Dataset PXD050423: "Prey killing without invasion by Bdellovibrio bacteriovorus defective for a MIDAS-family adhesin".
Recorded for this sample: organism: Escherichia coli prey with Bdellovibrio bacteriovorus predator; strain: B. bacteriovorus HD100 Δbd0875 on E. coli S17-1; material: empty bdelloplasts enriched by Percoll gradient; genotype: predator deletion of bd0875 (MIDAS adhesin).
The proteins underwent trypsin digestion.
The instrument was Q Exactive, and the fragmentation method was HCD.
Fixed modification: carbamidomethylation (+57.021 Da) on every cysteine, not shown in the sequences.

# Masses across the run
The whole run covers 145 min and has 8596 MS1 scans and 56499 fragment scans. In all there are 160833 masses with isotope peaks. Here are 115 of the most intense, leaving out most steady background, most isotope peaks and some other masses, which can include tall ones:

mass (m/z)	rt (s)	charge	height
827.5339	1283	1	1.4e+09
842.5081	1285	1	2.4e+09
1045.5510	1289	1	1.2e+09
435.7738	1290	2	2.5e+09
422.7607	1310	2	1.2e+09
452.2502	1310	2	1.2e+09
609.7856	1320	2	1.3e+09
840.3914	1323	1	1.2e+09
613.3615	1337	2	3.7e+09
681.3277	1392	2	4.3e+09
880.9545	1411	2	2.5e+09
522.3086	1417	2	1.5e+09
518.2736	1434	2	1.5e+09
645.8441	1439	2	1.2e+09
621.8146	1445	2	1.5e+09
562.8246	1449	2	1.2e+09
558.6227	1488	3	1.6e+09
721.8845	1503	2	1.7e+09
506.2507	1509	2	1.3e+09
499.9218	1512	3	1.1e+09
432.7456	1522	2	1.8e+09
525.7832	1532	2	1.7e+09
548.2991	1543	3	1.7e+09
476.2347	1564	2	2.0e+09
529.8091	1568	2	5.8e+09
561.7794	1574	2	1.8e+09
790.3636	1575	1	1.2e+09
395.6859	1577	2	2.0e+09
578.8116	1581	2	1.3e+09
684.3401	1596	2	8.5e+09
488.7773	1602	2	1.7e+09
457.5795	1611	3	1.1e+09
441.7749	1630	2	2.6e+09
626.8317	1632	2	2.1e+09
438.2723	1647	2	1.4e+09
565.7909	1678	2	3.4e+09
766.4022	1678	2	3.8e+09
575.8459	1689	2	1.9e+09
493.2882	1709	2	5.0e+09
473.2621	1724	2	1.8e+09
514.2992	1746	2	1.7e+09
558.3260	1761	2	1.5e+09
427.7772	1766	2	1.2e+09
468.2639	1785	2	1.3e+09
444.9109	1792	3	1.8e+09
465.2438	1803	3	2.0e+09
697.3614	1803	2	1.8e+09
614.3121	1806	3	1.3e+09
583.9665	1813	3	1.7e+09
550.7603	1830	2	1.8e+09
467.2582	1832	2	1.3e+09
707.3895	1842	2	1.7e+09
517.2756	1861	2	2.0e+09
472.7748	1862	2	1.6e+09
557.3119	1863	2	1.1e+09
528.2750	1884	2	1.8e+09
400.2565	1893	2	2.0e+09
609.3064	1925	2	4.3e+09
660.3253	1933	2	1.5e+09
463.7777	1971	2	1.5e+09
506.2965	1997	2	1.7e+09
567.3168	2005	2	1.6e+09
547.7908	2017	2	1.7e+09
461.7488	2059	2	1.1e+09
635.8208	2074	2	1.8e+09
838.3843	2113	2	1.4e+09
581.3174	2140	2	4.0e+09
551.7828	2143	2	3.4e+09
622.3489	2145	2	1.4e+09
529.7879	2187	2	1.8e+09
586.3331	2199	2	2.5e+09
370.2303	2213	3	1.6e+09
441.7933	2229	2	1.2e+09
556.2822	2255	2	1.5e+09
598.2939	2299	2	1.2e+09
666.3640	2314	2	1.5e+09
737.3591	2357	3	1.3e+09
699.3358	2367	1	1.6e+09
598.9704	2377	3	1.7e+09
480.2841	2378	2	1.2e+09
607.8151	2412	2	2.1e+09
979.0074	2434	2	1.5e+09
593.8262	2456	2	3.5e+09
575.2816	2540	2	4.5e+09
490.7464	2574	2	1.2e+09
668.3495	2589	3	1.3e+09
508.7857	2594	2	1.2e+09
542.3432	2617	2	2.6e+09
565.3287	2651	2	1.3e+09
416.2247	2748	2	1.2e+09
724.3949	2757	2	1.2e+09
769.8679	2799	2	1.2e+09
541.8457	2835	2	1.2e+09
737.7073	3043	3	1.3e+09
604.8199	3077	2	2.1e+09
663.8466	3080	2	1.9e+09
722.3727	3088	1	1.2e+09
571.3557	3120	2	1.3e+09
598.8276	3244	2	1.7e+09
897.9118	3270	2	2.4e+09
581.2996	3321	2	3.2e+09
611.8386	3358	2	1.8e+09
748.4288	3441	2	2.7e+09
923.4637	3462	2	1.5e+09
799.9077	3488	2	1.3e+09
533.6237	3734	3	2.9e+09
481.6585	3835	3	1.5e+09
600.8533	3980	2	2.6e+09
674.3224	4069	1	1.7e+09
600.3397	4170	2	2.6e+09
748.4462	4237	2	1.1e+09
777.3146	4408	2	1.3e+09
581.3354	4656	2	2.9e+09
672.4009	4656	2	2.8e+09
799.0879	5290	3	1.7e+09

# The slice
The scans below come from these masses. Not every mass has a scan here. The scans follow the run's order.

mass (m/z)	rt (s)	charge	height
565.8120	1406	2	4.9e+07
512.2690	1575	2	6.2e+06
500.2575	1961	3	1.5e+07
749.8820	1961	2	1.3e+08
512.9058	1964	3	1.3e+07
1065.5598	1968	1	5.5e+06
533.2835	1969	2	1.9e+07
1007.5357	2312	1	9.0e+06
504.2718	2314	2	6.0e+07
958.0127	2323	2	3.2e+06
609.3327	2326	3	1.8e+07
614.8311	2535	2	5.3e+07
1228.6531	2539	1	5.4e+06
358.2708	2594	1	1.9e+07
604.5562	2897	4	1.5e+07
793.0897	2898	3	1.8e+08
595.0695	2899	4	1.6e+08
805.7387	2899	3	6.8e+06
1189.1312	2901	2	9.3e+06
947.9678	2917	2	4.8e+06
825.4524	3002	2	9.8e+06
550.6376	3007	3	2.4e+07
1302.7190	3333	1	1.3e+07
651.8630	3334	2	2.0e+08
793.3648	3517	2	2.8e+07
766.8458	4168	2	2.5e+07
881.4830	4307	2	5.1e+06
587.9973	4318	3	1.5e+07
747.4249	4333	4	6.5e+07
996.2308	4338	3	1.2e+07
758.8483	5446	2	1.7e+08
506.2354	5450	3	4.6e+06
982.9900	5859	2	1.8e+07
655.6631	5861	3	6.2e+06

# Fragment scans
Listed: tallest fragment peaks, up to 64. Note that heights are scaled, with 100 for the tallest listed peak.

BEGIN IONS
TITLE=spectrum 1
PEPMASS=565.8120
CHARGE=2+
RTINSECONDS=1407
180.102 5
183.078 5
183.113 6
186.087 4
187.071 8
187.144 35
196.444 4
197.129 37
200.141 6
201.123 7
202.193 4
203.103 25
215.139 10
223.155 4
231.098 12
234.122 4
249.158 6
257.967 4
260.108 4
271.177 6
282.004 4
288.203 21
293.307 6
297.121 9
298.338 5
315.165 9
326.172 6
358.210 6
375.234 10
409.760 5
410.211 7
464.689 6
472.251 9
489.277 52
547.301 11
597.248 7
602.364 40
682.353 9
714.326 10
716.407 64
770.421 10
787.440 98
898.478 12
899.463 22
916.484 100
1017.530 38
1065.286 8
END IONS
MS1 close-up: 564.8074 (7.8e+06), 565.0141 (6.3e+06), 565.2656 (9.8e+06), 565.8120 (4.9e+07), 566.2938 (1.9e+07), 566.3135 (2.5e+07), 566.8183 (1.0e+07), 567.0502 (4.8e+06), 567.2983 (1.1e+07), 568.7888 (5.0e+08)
Rank 1: LTEANLNSLR
Certainty: 99%
Peak annotations:
y2 288.20
y3 375.23
y4 489.28
y5 602.36
y6 716.41
y7 787.44
y8 916.48
y9 1017.53
b2 215.14
y2-NH3 271.18
y3-NH3 358.21
y4-NH3 472.25
y7-NH3 770.42
y8-H2O 898.48
y8-NH3 899.46
b2-H2O 197.13
b3-H2O 326.17
a2 187.14
int. SL-H2O 183.11
int. AN 186.09
int. SL 201.12
int. TE-CO 203.10
int. TE 231.10
int. LNS 315.17

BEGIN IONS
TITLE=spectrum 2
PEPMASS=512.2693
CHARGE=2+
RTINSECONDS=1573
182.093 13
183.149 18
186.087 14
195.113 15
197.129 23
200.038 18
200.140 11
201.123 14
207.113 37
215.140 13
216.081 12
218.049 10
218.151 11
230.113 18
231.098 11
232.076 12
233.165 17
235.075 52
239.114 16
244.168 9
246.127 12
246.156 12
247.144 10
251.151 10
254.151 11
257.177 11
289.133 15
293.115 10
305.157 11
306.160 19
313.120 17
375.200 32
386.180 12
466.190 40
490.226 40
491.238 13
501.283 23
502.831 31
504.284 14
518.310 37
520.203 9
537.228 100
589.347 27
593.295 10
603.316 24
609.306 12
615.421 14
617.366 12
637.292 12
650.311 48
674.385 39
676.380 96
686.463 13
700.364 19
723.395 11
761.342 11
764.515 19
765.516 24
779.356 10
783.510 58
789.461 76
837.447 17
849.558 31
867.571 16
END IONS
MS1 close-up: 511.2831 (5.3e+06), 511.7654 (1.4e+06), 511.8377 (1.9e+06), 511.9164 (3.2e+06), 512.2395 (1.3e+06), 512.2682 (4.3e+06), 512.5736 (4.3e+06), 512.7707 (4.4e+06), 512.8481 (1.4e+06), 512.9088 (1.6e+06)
Rank 1: SM[Oxidation]ISAPVFR
Certainty: 99%
Peak annotations:
y4 518.31
y5 589.35
y6 676.38
y7 789.46
b2 235.08
y4-NH3 501.28
Likely interfering peptide: SFKTEYELACMR, 3+, precursor 512.24. Ions: y2 306.16, y3 466.19, y4 537.23, b5 593.30, y5 650.31, y6 779.36

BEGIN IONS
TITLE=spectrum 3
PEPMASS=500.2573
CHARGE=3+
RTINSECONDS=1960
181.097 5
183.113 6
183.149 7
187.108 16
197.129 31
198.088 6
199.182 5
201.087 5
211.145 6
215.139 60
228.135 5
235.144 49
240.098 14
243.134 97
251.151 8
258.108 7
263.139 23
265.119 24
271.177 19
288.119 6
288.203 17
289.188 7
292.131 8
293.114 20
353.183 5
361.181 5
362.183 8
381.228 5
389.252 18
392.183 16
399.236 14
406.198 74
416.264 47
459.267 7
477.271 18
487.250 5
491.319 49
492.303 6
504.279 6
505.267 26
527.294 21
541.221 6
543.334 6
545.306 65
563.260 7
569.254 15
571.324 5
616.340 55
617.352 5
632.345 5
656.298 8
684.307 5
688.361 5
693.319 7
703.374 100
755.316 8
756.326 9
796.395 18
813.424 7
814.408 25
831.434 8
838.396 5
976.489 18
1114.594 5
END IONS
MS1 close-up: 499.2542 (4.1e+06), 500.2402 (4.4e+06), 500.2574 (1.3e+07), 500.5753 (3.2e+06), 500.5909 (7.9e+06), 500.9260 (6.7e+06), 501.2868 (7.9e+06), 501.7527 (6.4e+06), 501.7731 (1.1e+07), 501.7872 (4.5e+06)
Rank 1: IEYVYQSAEQLR
Certainty: 99%
Peak annotations:
y2 288.20
y3 416.26
y4 545.31
y5 616.34
y6 703.37
y7 831.43
b2 243.13
b3 406.20
b4 505.27
b6 796.40
y2-NH3 271.18
y3-NH3 399.24
y4-H2O 527.29
y7-H2O 813.42
y7-NH3 814.41
y8-H2O 976.49
a2 215.14
a4 477.27
int. AE 201.09
int. YV-CO 235.14
int. EQ-H2O 240.10
int. EQ 258.11
int. YV 263.14
int. EY-CO 265.12
int. SAE 288.12
int. YQ 292.13
int. EY 293.11
int. EYV 392.18

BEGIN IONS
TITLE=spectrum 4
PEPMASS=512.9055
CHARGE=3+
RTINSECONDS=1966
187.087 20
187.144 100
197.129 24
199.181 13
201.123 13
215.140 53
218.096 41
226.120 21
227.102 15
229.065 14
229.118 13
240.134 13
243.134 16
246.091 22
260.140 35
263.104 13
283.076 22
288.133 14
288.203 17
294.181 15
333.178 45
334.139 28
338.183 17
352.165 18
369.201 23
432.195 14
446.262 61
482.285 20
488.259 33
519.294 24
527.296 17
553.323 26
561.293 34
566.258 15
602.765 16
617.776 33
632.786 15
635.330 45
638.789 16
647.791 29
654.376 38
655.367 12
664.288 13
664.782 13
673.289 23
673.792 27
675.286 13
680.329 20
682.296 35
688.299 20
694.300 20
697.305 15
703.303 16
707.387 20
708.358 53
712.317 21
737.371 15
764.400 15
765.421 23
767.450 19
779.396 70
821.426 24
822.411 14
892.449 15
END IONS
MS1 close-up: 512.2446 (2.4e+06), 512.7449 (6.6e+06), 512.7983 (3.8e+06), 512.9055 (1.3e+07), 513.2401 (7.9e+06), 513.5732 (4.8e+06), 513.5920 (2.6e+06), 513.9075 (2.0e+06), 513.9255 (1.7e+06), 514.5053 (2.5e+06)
Rank 1: no peptide assigned

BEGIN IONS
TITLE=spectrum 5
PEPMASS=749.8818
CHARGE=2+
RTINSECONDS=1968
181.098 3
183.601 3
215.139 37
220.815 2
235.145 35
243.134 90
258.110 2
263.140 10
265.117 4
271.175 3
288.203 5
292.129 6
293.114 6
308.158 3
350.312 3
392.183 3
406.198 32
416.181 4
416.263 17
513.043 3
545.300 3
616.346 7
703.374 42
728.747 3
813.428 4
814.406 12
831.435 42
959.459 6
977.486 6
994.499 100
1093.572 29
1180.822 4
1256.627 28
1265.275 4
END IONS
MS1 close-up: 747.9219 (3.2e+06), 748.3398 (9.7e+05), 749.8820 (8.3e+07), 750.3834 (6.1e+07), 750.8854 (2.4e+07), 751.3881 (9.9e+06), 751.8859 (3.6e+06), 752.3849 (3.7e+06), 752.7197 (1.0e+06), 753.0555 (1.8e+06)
The same neutral mass as scan 3, at another charge and at about the same time. The peaks in common include scan 3's b2, b3, y2, y3, y4, y5, y6 and y7.
Rank 1: IEYVYQSAEQLR
Certainty: 99%
Peak annotations:
y2 288.20
y3 416.26
y4 545.30
y5 616.35
y6 703.37
y7 831.44
y8 994.50
y9 1093.57
y10 1256.63
b2 243.13
b3 406.20
y2-NH3 271.18
y7-H2O 813.43
y7-NH3 814.41
a2 215.14
int. YV-CO 235.15
int. EQ 258.11
int. YV 263.14
int. EY-CO 265.12
int. YQ 292.13
int. EY 293.11
int. EYV 392.18
int. QSAE 416.18

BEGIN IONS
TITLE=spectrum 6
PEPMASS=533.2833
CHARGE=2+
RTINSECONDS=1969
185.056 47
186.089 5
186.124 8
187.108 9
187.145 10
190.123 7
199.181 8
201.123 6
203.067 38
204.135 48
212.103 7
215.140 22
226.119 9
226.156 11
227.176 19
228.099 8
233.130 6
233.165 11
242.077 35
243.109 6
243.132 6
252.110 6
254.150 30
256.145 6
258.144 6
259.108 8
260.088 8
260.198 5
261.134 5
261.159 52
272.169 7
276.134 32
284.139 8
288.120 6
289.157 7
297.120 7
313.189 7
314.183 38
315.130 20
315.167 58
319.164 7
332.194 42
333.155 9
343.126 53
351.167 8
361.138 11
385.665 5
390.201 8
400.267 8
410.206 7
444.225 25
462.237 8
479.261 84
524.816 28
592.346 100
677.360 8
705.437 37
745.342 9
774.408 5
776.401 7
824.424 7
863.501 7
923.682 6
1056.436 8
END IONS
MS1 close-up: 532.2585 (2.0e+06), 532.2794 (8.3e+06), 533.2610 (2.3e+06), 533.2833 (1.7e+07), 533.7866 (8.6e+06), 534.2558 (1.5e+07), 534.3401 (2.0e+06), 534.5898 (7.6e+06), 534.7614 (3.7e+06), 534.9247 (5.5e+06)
Rank 1: DSGTILFQGK
Certainty: 99%
Peak annotations:
y2 204.14
y3 332.19
y4 479.26
y5 592.35
y6 705.44
y8 863.50
b2 203.07
b3 260.09
b4 361.14
y2-H2O 186.12
y2-NH3 187.11
y3-H2O 314.18
y3-NH3 315.17
y4-NH3 462.24
b2-H2O 185.06
b3-H2O 242.08
b4-H2O 343.13
int. QG 186.09
int. TI-CO 187.15
int. IL-CO 199.18
int. TI 215.14
int. IL 227.18
int. LF-CO 233.17
int. LF 261.16
int. FQ 276.13
int. FQG 333.16

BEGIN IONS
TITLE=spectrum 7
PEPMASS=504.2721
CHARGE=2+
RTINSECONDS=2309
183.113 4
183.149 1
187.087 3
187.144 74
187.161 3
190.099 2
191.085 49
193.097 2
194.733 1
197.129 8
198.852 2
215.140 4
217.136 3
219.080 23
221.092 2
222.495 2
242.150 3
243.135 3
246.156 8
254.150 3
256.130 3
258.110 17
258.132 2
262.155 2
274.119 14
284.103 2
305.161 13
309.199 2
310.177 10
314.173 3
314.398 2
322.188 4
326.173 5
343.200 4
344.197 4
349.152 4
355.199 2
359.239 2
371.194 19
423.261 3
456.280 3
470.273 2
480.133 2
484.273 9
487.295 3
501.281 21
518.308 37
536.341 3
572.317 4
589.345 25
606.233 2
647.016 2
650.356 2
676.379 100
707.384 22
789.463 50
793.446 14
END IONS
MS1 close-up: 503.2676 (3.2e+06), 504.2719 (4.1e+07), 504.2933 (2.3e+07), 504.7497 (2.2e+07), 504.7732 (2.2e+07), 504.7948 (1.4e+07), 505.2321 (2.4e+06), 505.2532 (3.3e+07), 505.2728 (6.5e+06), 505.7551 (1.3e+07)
Relative to scan 2, this peptide measures about 15.99 Da lighter. Shared peaks include scan 2's y4, y5, y6 and y7. Shifted by that mass: scan 2's b2 to 219.08.
Rank 1: SMISAPVFR
Certainty: 99%
Peak annotations:
y2 322.19
y4 518.31
y5 589.35
y6 676.38
y7 789.46
b2 219.08
y2-NH3 305.16
y4-NH3 501.28
y5-NH3 572.32
a2 191.09
int. PV 197.13
int. SAP 256.13
int. PVF 344.20
int. SAPV 355.20

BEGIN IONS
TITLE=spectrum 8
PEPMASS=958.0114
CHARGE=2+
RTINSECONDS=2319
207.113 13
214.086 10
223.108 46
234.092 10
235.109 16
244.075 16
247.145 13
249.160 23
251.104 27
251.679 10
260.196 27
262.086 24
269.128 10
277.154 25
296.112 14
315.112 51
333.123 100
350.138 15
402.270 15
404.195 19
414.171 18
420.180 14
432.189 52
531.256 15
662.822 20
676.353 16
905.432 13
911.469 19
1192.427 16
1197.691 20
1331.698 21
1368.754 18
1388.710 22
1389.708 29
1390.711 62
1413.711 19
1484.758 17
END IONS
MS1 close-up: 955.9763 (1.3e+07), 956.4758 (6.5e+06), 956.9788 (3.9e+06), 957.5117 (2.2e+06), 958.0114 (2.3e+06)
Rank 1: CTAVVADVRDPASVAAAIK as its M+1 isotope
Certainty: 90%
Peak annotations:
y2 260.20
y4 402.27
y12 1197.69
b2 262.09
b3 333.12
b4 432.19
b5 531.26
b2-H2O 244.08
b3-H2O 315.11
b13-H2O^2 662.82
a2 234.09
a4 404.20

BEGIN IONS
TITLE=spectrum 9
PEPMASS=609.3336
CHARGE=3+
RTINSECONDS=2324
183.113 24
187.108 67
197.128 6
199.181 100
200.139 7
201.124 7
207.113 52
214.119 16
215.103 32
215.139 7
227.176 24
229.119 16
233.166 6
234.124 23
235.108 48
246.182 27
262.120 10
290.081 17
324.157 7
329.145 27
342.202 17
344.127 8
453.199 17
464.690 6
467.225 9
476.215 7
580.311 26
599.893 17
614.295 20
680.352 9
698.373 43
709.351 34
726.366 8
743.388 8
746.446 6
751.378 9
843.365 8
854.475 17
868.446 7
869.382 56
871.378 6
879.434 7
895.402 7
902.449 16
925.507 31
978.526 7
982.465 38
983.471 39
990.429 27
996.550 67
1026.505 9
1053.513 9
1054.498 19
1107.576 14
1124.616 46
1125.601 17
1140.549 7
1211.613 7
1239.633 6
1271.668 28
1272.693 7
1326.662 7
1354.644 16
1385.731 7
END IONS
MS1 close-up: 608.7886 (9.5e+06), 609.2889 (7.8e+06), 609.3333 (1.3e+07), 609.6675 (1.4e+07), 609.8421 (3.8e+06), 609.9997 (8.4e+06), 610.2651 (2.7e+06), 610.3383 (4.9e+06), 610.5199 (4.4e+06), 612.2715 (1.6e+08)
Rank 1: LLDVNFQAARPPEEVK
Certainty: 99%
Peak annotations:
y2 246.18
y6 698.37
y7 854.48
y8 925.51
y9 996.55
y10 1124.62
y11 1271.67
y12 1385.73
b2 227.18
b3 342.20
y6-H2O 680.35
y9-H2O 978.53
y10-NH3 1107.58
a2 199.18
int. PPE 324.16
int. DVN 329.15
int. PPEE 453.20
int. DVNF 476.22

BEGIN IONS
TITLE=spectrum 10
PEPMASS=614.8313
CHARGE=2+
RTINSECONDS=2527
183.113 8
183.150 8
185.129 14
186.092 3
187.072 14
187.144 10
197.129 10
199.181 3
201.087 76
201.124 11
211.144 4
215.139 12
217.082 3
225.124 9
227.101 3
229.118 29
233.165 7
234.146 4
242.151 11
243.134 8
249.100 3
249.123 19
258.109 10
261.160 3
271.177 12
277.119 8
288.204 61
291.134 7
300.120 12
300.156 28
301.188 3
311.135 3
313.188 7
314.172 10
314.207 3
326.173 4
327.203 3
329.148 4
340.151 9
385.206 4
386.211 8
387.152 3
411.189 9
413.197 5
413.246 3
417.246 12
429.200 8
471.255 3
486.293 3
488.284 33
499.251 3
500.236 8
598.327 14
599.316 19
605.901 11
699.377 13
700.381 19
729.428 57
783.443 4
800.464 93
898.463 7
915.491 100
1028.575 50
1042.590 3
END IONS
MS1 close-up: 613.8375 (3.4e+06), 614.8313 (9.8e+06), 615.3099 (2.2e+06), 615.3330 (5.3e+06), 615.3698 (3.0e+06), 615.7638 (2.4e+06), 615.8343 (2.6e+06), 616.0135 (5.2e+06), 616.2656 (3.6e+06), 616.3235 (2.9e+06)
Rank 1: AELDALQAEIR
Certainty: 99%
Peak annotations:
y2 288.20
y3 417.25
y4 488.28
y6 729.43
y7 800.46
y8 915.49
y9 1028.58
b2 201.09
b3 314.17
b4 429.20
b5 500.24
y2-NH3 271.18
y4-NH3 471.26
y5-H2O 598.33
y5-NH3 599.32
y7-NH3 783.44
y8-NH3 898.46
b4-H2O 411.19
int. AL 185.13
int. DA 187.07
int. LD-CO 201.12
int. EL-CO 215.14
int. EL-H2O 225.12
int. LD 229.12
int. LQ 242.15
int. EL 243.13
int. LDA 300.16
int. QAE-H2O 311.14
int. ALQ 313.19
int. QAE 329.15

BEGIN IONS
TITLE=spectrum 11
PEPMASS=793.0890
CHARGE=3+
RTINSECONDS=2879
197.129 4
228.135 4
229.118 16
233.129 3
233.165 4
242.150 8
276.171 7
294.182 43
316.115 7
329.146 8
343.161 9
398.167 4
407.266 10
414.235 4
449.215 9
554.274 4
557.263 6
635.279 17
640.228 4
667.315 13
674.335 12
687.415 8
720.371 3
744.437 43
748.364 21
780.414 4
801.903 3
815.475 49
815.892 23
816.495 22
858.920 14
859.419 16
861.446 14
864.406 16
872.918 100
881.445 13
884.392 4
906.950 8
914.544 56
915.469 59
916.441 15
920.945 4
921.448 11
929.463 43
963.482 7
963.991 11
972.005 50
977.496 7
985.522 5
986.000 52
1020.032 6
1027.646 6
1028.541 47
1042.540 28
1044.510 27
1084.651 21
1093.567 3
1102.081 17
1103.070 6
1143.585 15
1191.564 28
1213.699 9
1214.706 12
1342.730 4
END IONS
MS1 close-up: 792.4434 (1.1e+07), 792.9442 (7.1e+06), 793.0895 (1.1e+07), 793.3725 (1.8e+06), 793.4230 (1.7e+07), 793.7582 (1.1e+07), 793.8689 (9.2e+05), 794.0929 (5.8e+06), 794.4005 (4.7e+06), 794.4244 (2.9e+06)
Rank 1: RYEGEIIQSDRPGENILLFK
Certainty: 99%
Peak annotations:
y2 294.18
y3 407.27
b3 449.22
b5 635.28
b6 748.36
b7 861.45
b10 1191.56
b11^2 674.34
b14^2 815.89
b15^2 872.92
b16^2 929.46
b17^2 986.00
b18^2 1042.54
y2-H2O 276.17
y19-H2O^2 1102.08
b15-NH3^2 864.41
b16-NH3^2 920.95
b17-NH3^2 977.50
a6 720.37
int. NI 228.14
int. IQ 242.15
int. EGE 316.12
int. PGEN 398.17

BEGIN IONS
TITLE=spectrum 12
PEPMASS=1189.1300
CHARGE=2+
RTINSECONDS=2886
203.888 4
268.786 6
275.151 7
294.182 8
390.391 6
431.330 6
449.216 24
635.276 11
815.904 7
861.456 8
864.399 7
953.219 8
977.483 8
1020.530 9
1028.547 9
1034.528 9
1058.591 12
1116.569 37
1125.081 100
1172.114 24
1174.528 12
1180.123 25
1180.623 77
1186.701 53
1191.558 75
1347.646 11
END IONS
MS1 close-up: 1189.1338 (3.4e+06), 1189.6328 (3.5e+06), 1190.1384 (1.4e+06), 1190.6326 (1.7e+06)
Same neutral mass as scan 11, at another charge and at about the same time. Shared peaks include that scan's b3, b5, b7, b10, b14^2 and y2.
Rank 1: RYEGEIIQSDRPGENILLFK
Certainty: 90%
Peak annotations:
y2 294.18
y10 1186.70
b3 449.22
b5 635.28
b7 861.46
b10 1191.56
b11 1347.65
b14^2 815.90
y18-H2O^2 1020.53
b10-NH3 1174.53
b15-NH3^2 864.40
b17-NH3^2 977.48
p-H2O^2 1180.12
p-NH3^2 1180.62

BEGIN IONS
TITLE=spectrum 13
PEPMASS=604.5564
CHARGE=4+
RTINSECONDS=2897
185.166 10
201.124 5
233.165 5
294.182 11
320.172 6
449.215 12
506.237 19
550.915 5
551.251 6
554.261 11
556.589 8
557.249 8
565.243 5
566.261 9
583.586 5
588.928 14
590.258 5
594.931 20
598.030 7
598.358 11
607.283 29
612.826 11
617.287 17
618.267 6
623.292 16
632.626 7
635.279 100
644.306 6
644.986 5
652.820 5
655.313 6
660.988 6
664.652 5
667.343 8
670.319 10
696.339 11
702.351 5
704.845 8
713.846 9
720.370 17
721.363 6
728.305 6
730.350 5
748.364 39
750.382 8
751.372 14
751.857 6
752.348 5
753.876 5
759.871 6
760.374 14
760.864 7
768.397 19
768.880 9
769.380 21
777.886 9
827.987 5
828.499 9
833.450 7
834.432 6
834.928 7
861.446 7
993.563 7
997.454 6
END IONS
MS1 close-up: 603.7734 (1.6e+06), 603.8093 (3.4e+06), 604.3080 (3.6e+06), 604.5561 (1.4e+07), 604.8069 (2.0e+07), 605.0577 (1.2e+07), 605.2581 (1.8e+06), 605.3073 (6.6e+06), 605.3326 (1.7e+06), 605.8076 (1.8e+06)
Relative to scan 12, this peptide measures about 37.95 Da heavier. Recurring here: that scan's b3, b5, b7 and y2.
Rank 1: RYEGEIIQSDRPGENILLFK, carrying a calcium ion in place of two protons (+37.947 Da) at an undetermined site
Certainty: 90%
Peak annotations:
y2 294.18
y10^2 612.83
y13^2 777.89
y14^2 834.43
b2 320.17
b3 449.22
b4 506.24
b5 635.28
b6 748.36
b7 861.45
b13^2 751.37
b15^3 594.93
b16^3 632.63
b17^3 670.32
y12-H2O^2 704.85
y13-H2O^2 768.88
b6-H2O 730.35
a5 607.28
a6 720.37
a7 833.45
y14^2 13C 834.93

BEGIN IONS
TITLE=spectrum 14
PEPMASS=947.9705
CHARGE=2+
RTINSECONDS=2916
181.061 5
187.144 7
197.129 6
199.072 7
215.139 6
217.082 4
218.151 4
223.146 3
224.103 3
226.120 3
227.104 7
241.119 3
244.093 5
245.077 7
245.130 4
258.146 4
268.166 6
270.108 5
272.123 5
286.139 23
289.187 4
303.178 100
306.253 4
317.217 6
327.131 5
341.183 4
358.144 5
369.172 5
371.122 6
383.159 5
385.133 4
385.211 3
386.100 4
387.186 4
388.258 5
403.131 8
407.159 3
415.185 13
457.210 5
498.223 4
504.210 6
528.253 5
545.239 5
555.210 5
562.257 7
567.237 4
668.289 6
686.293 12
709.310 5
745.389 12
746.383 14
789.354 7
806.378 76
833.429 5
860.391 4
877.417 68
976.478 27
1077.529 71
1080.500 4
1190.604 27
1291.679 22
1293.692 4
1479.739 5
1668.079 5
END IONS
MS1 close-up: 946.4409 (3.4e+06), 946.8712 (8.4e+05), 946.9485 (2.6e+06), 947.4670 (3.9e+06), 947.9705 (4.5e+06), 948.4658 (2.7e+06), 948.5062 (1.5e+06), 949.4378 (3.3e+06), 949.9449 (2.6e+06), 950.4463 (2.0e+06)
Rank 1: IGDESTTITVAPFGSDQR as its M+1 isotope
Certainty: 99%
Peak annotations:
y2 303.18
y5 562.26
y7 806.38
y8 877.42
y9 976.48
y10 1077.53
y11 1190.60
y14 1479.74
b3 286.14
b4 415.19
y7-NH3 789.35
y8-NH3 860.39
b7-H2O 686.29
a3 258.15
a4 387.19
int. TI-CO 187.14
int. TI-H2O 197.13
int. ES-H2O 199.07
int. TI 215.14
int. ES 217.08
int. DQ 244.09
int. DE 245.08
int. PF 245.13
int. VAP 268.17
int. FGSD 407.16
int. PFGSD 504.21

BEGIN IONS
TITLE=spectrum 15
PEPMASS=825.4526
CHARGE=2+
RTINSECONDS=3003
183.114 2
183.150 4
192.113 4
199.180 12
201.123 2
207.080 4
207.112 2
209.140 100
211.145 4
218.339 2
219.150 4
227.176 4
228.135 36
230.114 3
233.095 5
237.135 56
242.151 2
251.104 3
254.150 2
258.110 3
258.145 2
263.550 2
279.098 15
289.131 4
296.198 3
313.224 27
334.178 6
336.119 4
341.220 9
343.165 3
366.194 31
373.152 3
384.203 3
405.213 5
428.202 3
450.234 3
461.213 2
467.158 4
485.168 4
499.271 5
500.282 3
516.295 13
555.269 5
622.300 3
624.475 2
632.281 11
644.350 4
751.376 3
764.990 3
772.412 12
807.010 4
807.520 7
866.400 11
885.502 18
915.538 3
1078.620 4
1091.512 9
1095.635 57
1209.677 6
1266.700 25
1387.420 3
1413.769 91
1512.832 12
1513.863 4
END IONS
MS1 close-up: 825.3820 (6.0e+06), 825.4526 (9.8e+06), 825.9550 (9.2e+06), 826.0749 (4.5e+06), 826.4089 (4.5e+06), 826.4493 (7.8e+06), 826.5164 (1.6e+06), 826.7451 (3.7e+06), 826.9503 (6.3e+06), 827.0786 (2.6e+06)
Rank 1: HVFGNPLIQQPLMR
Certainty: 99%
Peak annotations:
y4 516.30
y5 644.35
y6 772.41
y7 885.50
y9 1095.64
y10 1209.68
y11 1266.70
y12 1413.77
y13 1512.83
b2 237.14
b3 384.20
b5 555.27
y2-NH3 289.13
y4-NH3 499.27
y9-NH3 1078.62
b3-H2O 366.19
a2 209.14
int. PL-CO 183.15
int. LI-CO 199.18
int. PL 211.15
int. LI 227.18
int. IQ 242.15

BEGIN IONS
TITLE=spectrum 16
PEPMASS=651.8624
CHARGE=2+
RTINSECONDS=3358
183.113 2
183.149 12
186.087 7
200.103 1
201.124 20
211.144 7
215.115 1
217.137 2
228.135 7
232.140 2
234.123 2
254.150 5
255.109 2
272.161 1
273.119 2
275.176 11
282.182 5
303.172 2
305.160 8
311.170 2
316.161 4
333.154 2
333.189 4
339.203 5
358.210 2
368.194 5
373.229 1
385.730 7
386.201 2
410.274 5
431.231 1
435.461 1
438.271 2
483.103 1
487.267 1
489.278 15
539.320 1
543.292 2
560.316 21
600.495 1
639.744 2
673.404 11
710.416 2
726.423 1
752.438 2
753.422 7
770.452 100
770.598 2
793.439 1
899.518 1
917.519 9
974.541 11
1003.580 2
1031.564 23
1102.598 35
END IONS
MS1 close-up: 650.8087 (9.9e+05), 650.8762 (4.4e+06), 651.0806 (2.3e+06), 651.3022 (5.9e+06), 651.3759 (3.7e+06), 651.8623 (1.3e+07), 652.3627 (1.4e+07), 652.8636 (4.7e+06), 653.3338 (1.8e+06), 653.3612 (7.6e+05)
Rank 1: SIAGGFPLAGVTGR
Certainty: 99%
Peak annotations:
y2 232.14
y3 333.19
y5 489.28
y6 560.32
y7 673.40
y8 770.45
y8^2 385.73
y9 917.52
y10 974.54
y11 1031.56
y12 1102.60
b2 201.12
b3 272.16
b5 386.20
y2-NH3 215.12
y3-NH3 316.16
y6-NH3 543.29
y8-H2O 752.44
y8-NH3 753.42
y9-H2O 899.52
b2-H2O 183.11
b3-H2O 254.15
b4-H2O 311.17
b5-H2O 368.19
a5 358.21
int. PL-CO 183.15
int. AGG 186.09
int. PL 211.14
int. AGV 228.14
int. PLA 282.18
int. AGGF 333.15
int. PLAG 339.20
int. PLAGV 438.27
int. PLAGVT 539.32

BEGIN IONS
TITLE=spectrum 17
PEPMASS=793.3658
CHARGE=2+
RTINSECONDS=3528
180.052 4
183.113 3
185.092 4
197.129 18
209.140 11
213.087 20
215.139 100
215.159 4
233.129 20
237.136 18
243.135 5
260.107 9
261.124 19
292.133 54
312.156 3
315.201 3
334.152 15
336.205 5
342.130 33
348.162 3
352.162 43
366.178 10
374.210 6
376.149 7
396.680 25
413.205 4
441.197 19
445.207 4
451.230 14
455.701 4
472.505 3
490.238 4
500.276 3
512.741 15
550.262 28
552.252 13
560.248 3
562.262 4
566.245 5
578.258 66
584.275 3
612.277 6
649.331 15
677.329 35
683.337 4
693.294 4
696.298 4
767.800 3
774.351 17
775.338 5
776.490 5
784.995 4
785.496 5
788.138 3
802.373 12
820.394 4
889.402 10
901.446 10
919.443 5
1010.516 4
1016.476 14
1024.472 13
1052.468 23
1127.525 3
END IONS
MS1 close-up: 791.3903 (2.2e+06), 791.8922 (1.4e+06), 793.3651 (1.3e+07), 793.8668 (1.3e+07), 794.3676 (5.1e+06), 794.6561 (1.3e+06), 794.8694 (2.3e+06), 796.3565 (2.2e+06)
Rank 1: EIPDEVHVDPYLC
Certainty: 99%
Peak annotations:
y2 292.13
y4 552.25
b2 243.14
b6 683.34
b7 820.39
b8 919.44
b5-H2O 566.25
b7-H2O 802.37
b8-H2O 901.45
b8-H2O^2 451.23
b9-H2O 1016.48
a2 215.14
int. VDP 312.16
int. VHV 336.21
int. PDE 342.13
int. HVD 352.16
int. EVH 366.18
int. PYL 374.21
int. PDEV 441.20
int. PDEVH 578.26
int. PDEVHV 677.33

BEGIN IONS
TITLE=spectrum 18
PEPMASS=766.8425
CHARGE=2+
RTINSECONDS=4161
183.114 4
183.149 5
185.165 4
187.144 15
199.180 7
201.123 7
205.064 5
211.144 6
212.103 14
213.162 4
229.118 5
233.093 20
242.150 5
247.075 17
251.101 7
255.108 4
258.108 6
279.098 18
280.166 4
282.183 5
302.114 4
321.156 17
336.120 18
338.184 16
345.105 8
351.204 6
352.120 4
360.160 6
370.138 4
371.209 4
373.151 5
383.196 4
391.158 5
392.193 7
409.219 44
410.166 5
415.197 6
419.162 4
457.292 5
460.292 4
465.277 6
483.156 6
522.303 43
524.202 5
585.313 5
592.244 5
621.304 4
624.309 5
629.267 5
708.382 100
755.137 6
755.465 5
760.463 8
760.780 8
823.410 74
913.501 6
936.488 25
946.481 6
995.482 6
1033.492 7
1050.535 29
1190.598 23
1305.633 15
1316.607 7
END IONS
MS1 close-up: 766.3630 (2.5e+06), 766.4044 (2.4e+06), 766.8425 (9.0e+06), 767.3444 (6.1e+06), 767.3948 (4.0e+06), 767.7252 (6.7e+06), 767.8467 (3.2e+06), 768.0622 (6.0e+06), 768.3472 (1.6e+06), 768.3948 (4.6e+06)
Rank 1: YDGM[Oxidation]NLDWLAYR
Certainty: 99%
Peak annotations:
y2 338.18
y3 409.22
y4 522.30
y5 708.38
y6 823.41
y7 936.49
y8 1050.54
b2 279.10
b3 336.12
b4 483.16
y2-NH3 321.16
y3-NH3 392.19
y10-CH4SO 1190.60
a2 251.10
int. LD-CO 201.12
int. GM[Oxidation] 205.06
int. LD 229.12
int. DW 302.11
int. WLA 371.21
int. LDW 415.20

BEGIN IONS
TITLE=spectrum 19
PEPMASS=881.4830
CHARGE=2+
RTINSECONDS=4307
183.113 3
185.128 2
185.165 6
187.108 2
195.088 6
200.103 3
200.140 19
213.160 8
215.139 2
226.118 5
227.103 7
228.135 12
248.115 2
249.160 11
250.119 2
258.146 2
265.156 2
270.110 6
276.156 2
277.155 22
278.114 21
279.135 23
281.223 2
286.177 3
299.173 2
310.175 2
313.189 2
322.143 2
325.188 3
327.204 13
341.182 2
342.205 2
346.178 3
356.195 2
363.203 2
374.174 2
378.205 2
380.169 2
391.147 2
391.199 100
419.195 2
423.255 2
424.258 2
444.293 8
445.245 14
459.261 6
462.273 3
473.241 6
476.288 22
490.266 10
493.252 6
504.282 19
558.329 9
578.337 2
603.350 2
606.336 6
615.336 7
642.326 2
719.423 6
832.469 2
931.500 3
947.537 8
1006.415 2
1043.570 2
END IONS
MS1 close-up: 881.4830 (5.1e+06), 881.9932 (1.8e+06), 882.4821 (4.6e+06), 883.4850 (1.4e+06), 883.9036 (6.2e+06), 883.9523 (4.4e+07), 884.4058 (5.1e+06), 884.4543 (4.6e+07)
Rank 1: HGANLILLDISPEIEK
Certainty: 80%
Peak annotations:
y2 276.16
y5 615.34
y9 1043.57
b2 195.09
b4 380.17
b5 493.25
b6 606.34
b7 719.42
b9 947.54
y2-H2O 258.15
b3-H2O 248.12

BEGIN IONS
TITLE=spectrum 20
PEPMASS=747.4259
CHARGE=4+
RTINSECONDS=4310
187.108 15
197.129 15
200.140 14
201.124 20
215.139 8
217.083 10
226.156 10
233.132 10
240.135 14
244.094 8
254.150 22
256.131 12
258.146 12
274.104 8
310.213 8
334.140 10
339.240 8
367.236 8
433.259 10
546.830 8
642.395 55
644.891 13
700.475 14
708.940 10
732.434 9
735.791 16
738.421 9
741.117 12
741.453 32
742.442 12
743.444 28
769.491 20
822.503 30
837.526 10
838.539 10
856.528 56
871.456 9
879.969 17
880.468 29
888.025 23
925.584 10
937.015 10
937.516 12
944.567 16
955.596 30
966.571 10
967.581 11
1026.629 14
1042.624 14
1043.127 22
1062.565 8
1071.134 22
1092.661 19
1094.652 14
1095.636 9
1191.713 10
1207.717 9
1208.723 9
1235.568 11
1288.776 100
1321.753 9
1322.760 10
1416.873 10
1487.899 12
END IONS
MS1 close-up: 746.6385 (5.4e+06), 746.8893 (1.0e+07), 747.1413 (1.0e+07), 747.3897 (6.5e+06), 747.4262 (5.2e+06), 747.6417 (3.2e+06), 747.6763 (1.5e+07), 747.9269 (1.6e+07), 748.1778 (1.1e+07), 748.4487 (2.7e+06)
Rank 1: VSSSEGVTVGPVLMGVAKPVHVLTPIASVR
Certainty: 99%
Peak annotations:
y6 642.40
y7 743.44
y8 856.53
y9 955.60
y10 1092.66
y10^2 546.83
y11 1191.71
y12 1288.78
y12^2 644.89
y13 1416.87
y13^2 708.94
y14 1487.90
y16^2 822.50
y17^2 888.03
y18^2 944.57
y20^2 1042.62
y21^2 1071.13
b2 187.11
b3-H2O 256.13
int. PV 197.13
int. AK 200.14
int. VT 201.12
int. LT 215.14
int. SE 217.08
int. KP 226.16
int. GVT-H2O 240.14
int. VGP 254.15
int. GVT 258.15
int. SEG 274.10
int. PVL 310.21
int. GPVL 367.24
int. PVHV 433.26
y20^2 13C 1043.13

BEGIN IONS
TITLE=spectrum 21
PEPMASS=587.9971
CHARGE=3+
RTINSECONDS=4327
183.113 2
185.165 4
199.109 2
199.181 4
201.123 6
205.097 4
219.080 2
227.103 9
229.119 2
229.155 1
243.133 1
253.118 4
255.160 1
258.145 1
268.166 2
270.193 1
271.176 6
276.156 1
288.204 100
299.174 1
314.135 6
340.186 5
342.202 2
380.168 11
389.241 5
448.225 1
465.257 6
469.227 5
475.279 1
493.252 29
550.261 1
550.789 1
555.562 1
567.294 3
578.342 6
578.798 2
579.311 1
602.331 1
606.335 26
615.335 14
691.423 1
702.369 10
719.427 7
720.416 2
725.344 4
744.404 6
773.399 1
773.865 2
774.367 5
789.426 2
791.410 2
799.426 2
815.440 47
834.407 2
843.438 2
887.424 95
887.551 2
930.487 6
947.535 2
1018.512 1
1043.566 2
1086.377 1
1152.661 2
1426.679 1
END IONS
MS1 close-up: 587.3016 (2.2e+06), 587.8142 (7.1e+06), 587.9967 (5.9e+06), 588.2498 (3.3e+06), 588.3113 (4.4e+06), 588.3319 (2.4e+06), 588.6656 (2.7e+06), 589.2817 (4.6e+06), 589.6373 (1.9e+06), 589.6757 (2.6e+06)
Rank 1: HGANLILLDISPEIEK
Certainty: 99%
Peak annotations:
y2 276.16
y3 389.24
y5 615.34
y6 702.37
y8 930.49
y9 1043.57
b4 380.17
b5 493.25
b6 606.34
b7 719.43
b9 947.54
y2-H2O 258.15
b15-H2O^2 799.43
a5 465.26
a6 578.34
a7 691.42
int. ANL 299.17
int. SPE 314.14
int. PEI 340.19
int. LLD 342.20
int. PEIE 469.23

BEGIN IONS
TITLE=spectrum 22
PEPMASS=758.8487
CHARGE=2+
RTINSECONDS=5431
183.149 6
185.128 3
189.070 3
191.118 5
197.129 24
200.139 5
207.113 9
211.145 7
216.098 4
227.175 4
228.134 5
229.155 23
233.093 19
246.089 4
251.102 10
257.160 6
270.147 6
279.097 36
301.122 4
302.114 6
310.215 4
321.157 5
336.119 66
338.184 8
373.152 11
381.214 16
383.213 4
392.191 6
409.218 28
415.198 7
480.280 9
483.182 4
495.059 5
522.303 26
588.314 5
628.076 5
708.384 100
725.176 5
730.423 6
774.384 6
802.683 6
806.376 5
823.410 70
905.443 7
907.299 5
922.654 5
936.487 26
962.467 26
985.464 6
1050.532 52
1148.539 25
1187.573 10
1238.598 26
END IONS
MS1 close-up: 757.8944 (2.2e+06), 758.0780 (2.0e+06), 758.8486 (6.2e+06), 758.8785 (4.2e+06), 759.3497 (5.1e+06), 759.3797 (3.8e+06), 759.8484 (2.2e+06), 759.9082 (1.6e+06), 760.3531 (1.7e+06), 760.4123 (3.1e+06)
Compared with scan 18, this peptide measures about 15.99 Da lighter. The peaks in common include that scan's b3, y2, y3, y4, y5, y6, y7 and y8.
Rank 1: YDGMNLDWLAYR
Certainty: 99%
Peak annotations:
y2 338.18
y3 409.22
y4 522.30
y5 708.38
y6 823.41
y7 936.49
y8 1050.53
y10 1238.60
b2 279.10
b3 336.12
y2-NH3 321.16
y3-NH3 392.19
y6-NH3 806.38
a2 251.10
int. LA 185.13
int. GM 189.07
int. NL-CO 200.14
int. NL 228.13
int. MN 246.09
int. DW 302.11
int. LDW 415.20

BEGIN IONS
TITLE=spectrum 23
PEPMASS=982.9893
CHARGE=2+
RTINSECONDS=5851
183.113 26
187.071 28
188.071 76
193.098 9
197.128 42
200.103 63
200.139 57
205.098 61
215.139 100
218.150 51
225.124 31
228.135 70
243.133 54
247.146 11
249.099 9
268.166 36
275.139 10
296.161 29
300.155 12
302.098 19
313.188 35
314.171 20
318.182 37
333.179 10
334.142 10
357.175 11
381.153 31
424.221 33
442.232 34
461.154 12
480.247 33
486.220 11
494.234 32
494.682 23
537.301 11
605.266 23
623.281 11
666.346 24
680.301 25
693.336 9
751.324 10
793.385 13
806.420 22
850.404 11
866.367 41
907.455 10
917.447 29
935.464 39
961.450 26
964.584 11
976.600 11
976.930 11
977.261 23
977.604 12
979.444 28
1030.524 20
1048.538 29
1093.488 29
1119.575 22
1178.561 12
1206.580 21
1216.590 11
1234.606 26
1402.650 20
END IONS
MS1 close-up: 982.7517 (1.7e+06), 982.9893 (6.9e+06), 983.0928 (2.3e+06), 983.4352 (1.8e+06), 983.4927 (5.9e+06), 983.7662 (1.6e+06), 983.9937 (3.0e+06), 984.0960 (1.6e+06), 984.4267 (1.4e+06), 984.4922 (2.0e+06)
Rank 1: ELAQIDQHIADGELNLW
Certainty: 99%
Peak annotations:
y1 205.10
y2 318.18
y8 917.45
y9 1030.52
b2 243.13
b3 314.17
b4 442.23
b8 935.46
b9 1048.54
b10 1119.58
b11 1234.61
b2-H2O 225.12
b3-H2O 296.16
b4-H2O 424.22
b5-H2O 537.30
b11-H2O 1216.59
b13-H2O 1402.65
a2 215.14
int. IAD 300.16
int. DGE 302.10
int. LAQ 313.19
int. QID 357.18
int. DQH 381.15
int. IDQH 494.23

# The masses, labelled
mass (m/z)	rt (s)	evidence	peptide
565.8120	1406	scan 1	LTEANLNSLR
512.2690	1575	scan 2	SM[Oxidation]ISAPVFR
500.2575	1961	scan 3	IEYVYQSAEQLR
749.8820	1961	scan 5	IEYVYQSAEQLR
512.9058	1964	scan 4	no label
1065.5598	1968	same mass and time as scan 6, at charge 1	DSGTILFQGK
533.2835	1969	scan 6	DSGTILFQGK
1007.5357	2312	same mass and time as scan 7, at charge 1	SMISAPVFR
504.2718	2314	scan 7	SMISAPVFR
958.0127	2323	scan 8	CTAVVADVRDPASVAAAIK as its M+1 isotope
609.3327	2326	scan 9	LLDVNFQAARPPEEVK
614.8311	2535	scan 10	AELDALQAEIR
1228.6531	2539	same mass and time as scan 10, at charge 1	AELDALQAEIR
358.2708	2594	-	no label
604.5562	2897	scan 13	RYEGEIIQSDRPGENILLFK with a calcium ion in place of two protons (+37.947 Da); the site is not settled
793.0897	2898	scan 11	RYEGEIIQSDRPGENILLFK
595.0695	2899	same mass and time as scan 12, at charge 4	RYEGEIIQSDRPGENILLFK
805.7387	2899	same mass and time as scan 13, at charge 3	RYEGEIIQSDRPGENILLFK with a calcium ion in place of two protons (+37.947 Da) (unlocalised)
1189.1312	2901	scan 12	RYEGEIIQSDRPGENILLFK
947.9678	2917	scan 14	IGDESTTITVAPFGSDQR as its M+1 isotope
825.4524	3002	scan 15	HVFGNPLIQQPLMR
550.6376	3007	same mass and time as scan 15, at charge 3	HVFGNPLIQQPLMR
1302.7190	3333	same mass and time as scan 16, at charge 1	SIAGGFPLAGVTGR
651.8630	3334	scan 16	SIAGGFPLAGVTGR
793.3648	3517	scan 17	EIPDEVHVDPYLC
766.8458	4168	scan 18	YDGM[Oxidation]NLDWLAYR
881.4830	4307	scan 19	HGANLILLDISPEIEK (uncertain)
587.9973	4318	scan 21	HGANLILLDISPEIEK
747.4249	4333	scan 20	VSSSEGVTVGPVLMGVAKPVHVLTPIASVR
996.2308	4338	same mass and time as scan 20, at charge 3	VSSSEGVTVGPVLMGVAKPVHVLTPIASVR
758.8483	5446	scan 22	YDGMNLDWLAYR
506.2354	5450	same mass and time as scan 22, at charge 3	YDGMNLDWLAYR
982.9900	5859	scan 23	ELAQIDQHIADGELNLW
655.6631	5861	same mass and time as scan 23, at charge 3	ELAQIDQHIADGELNLW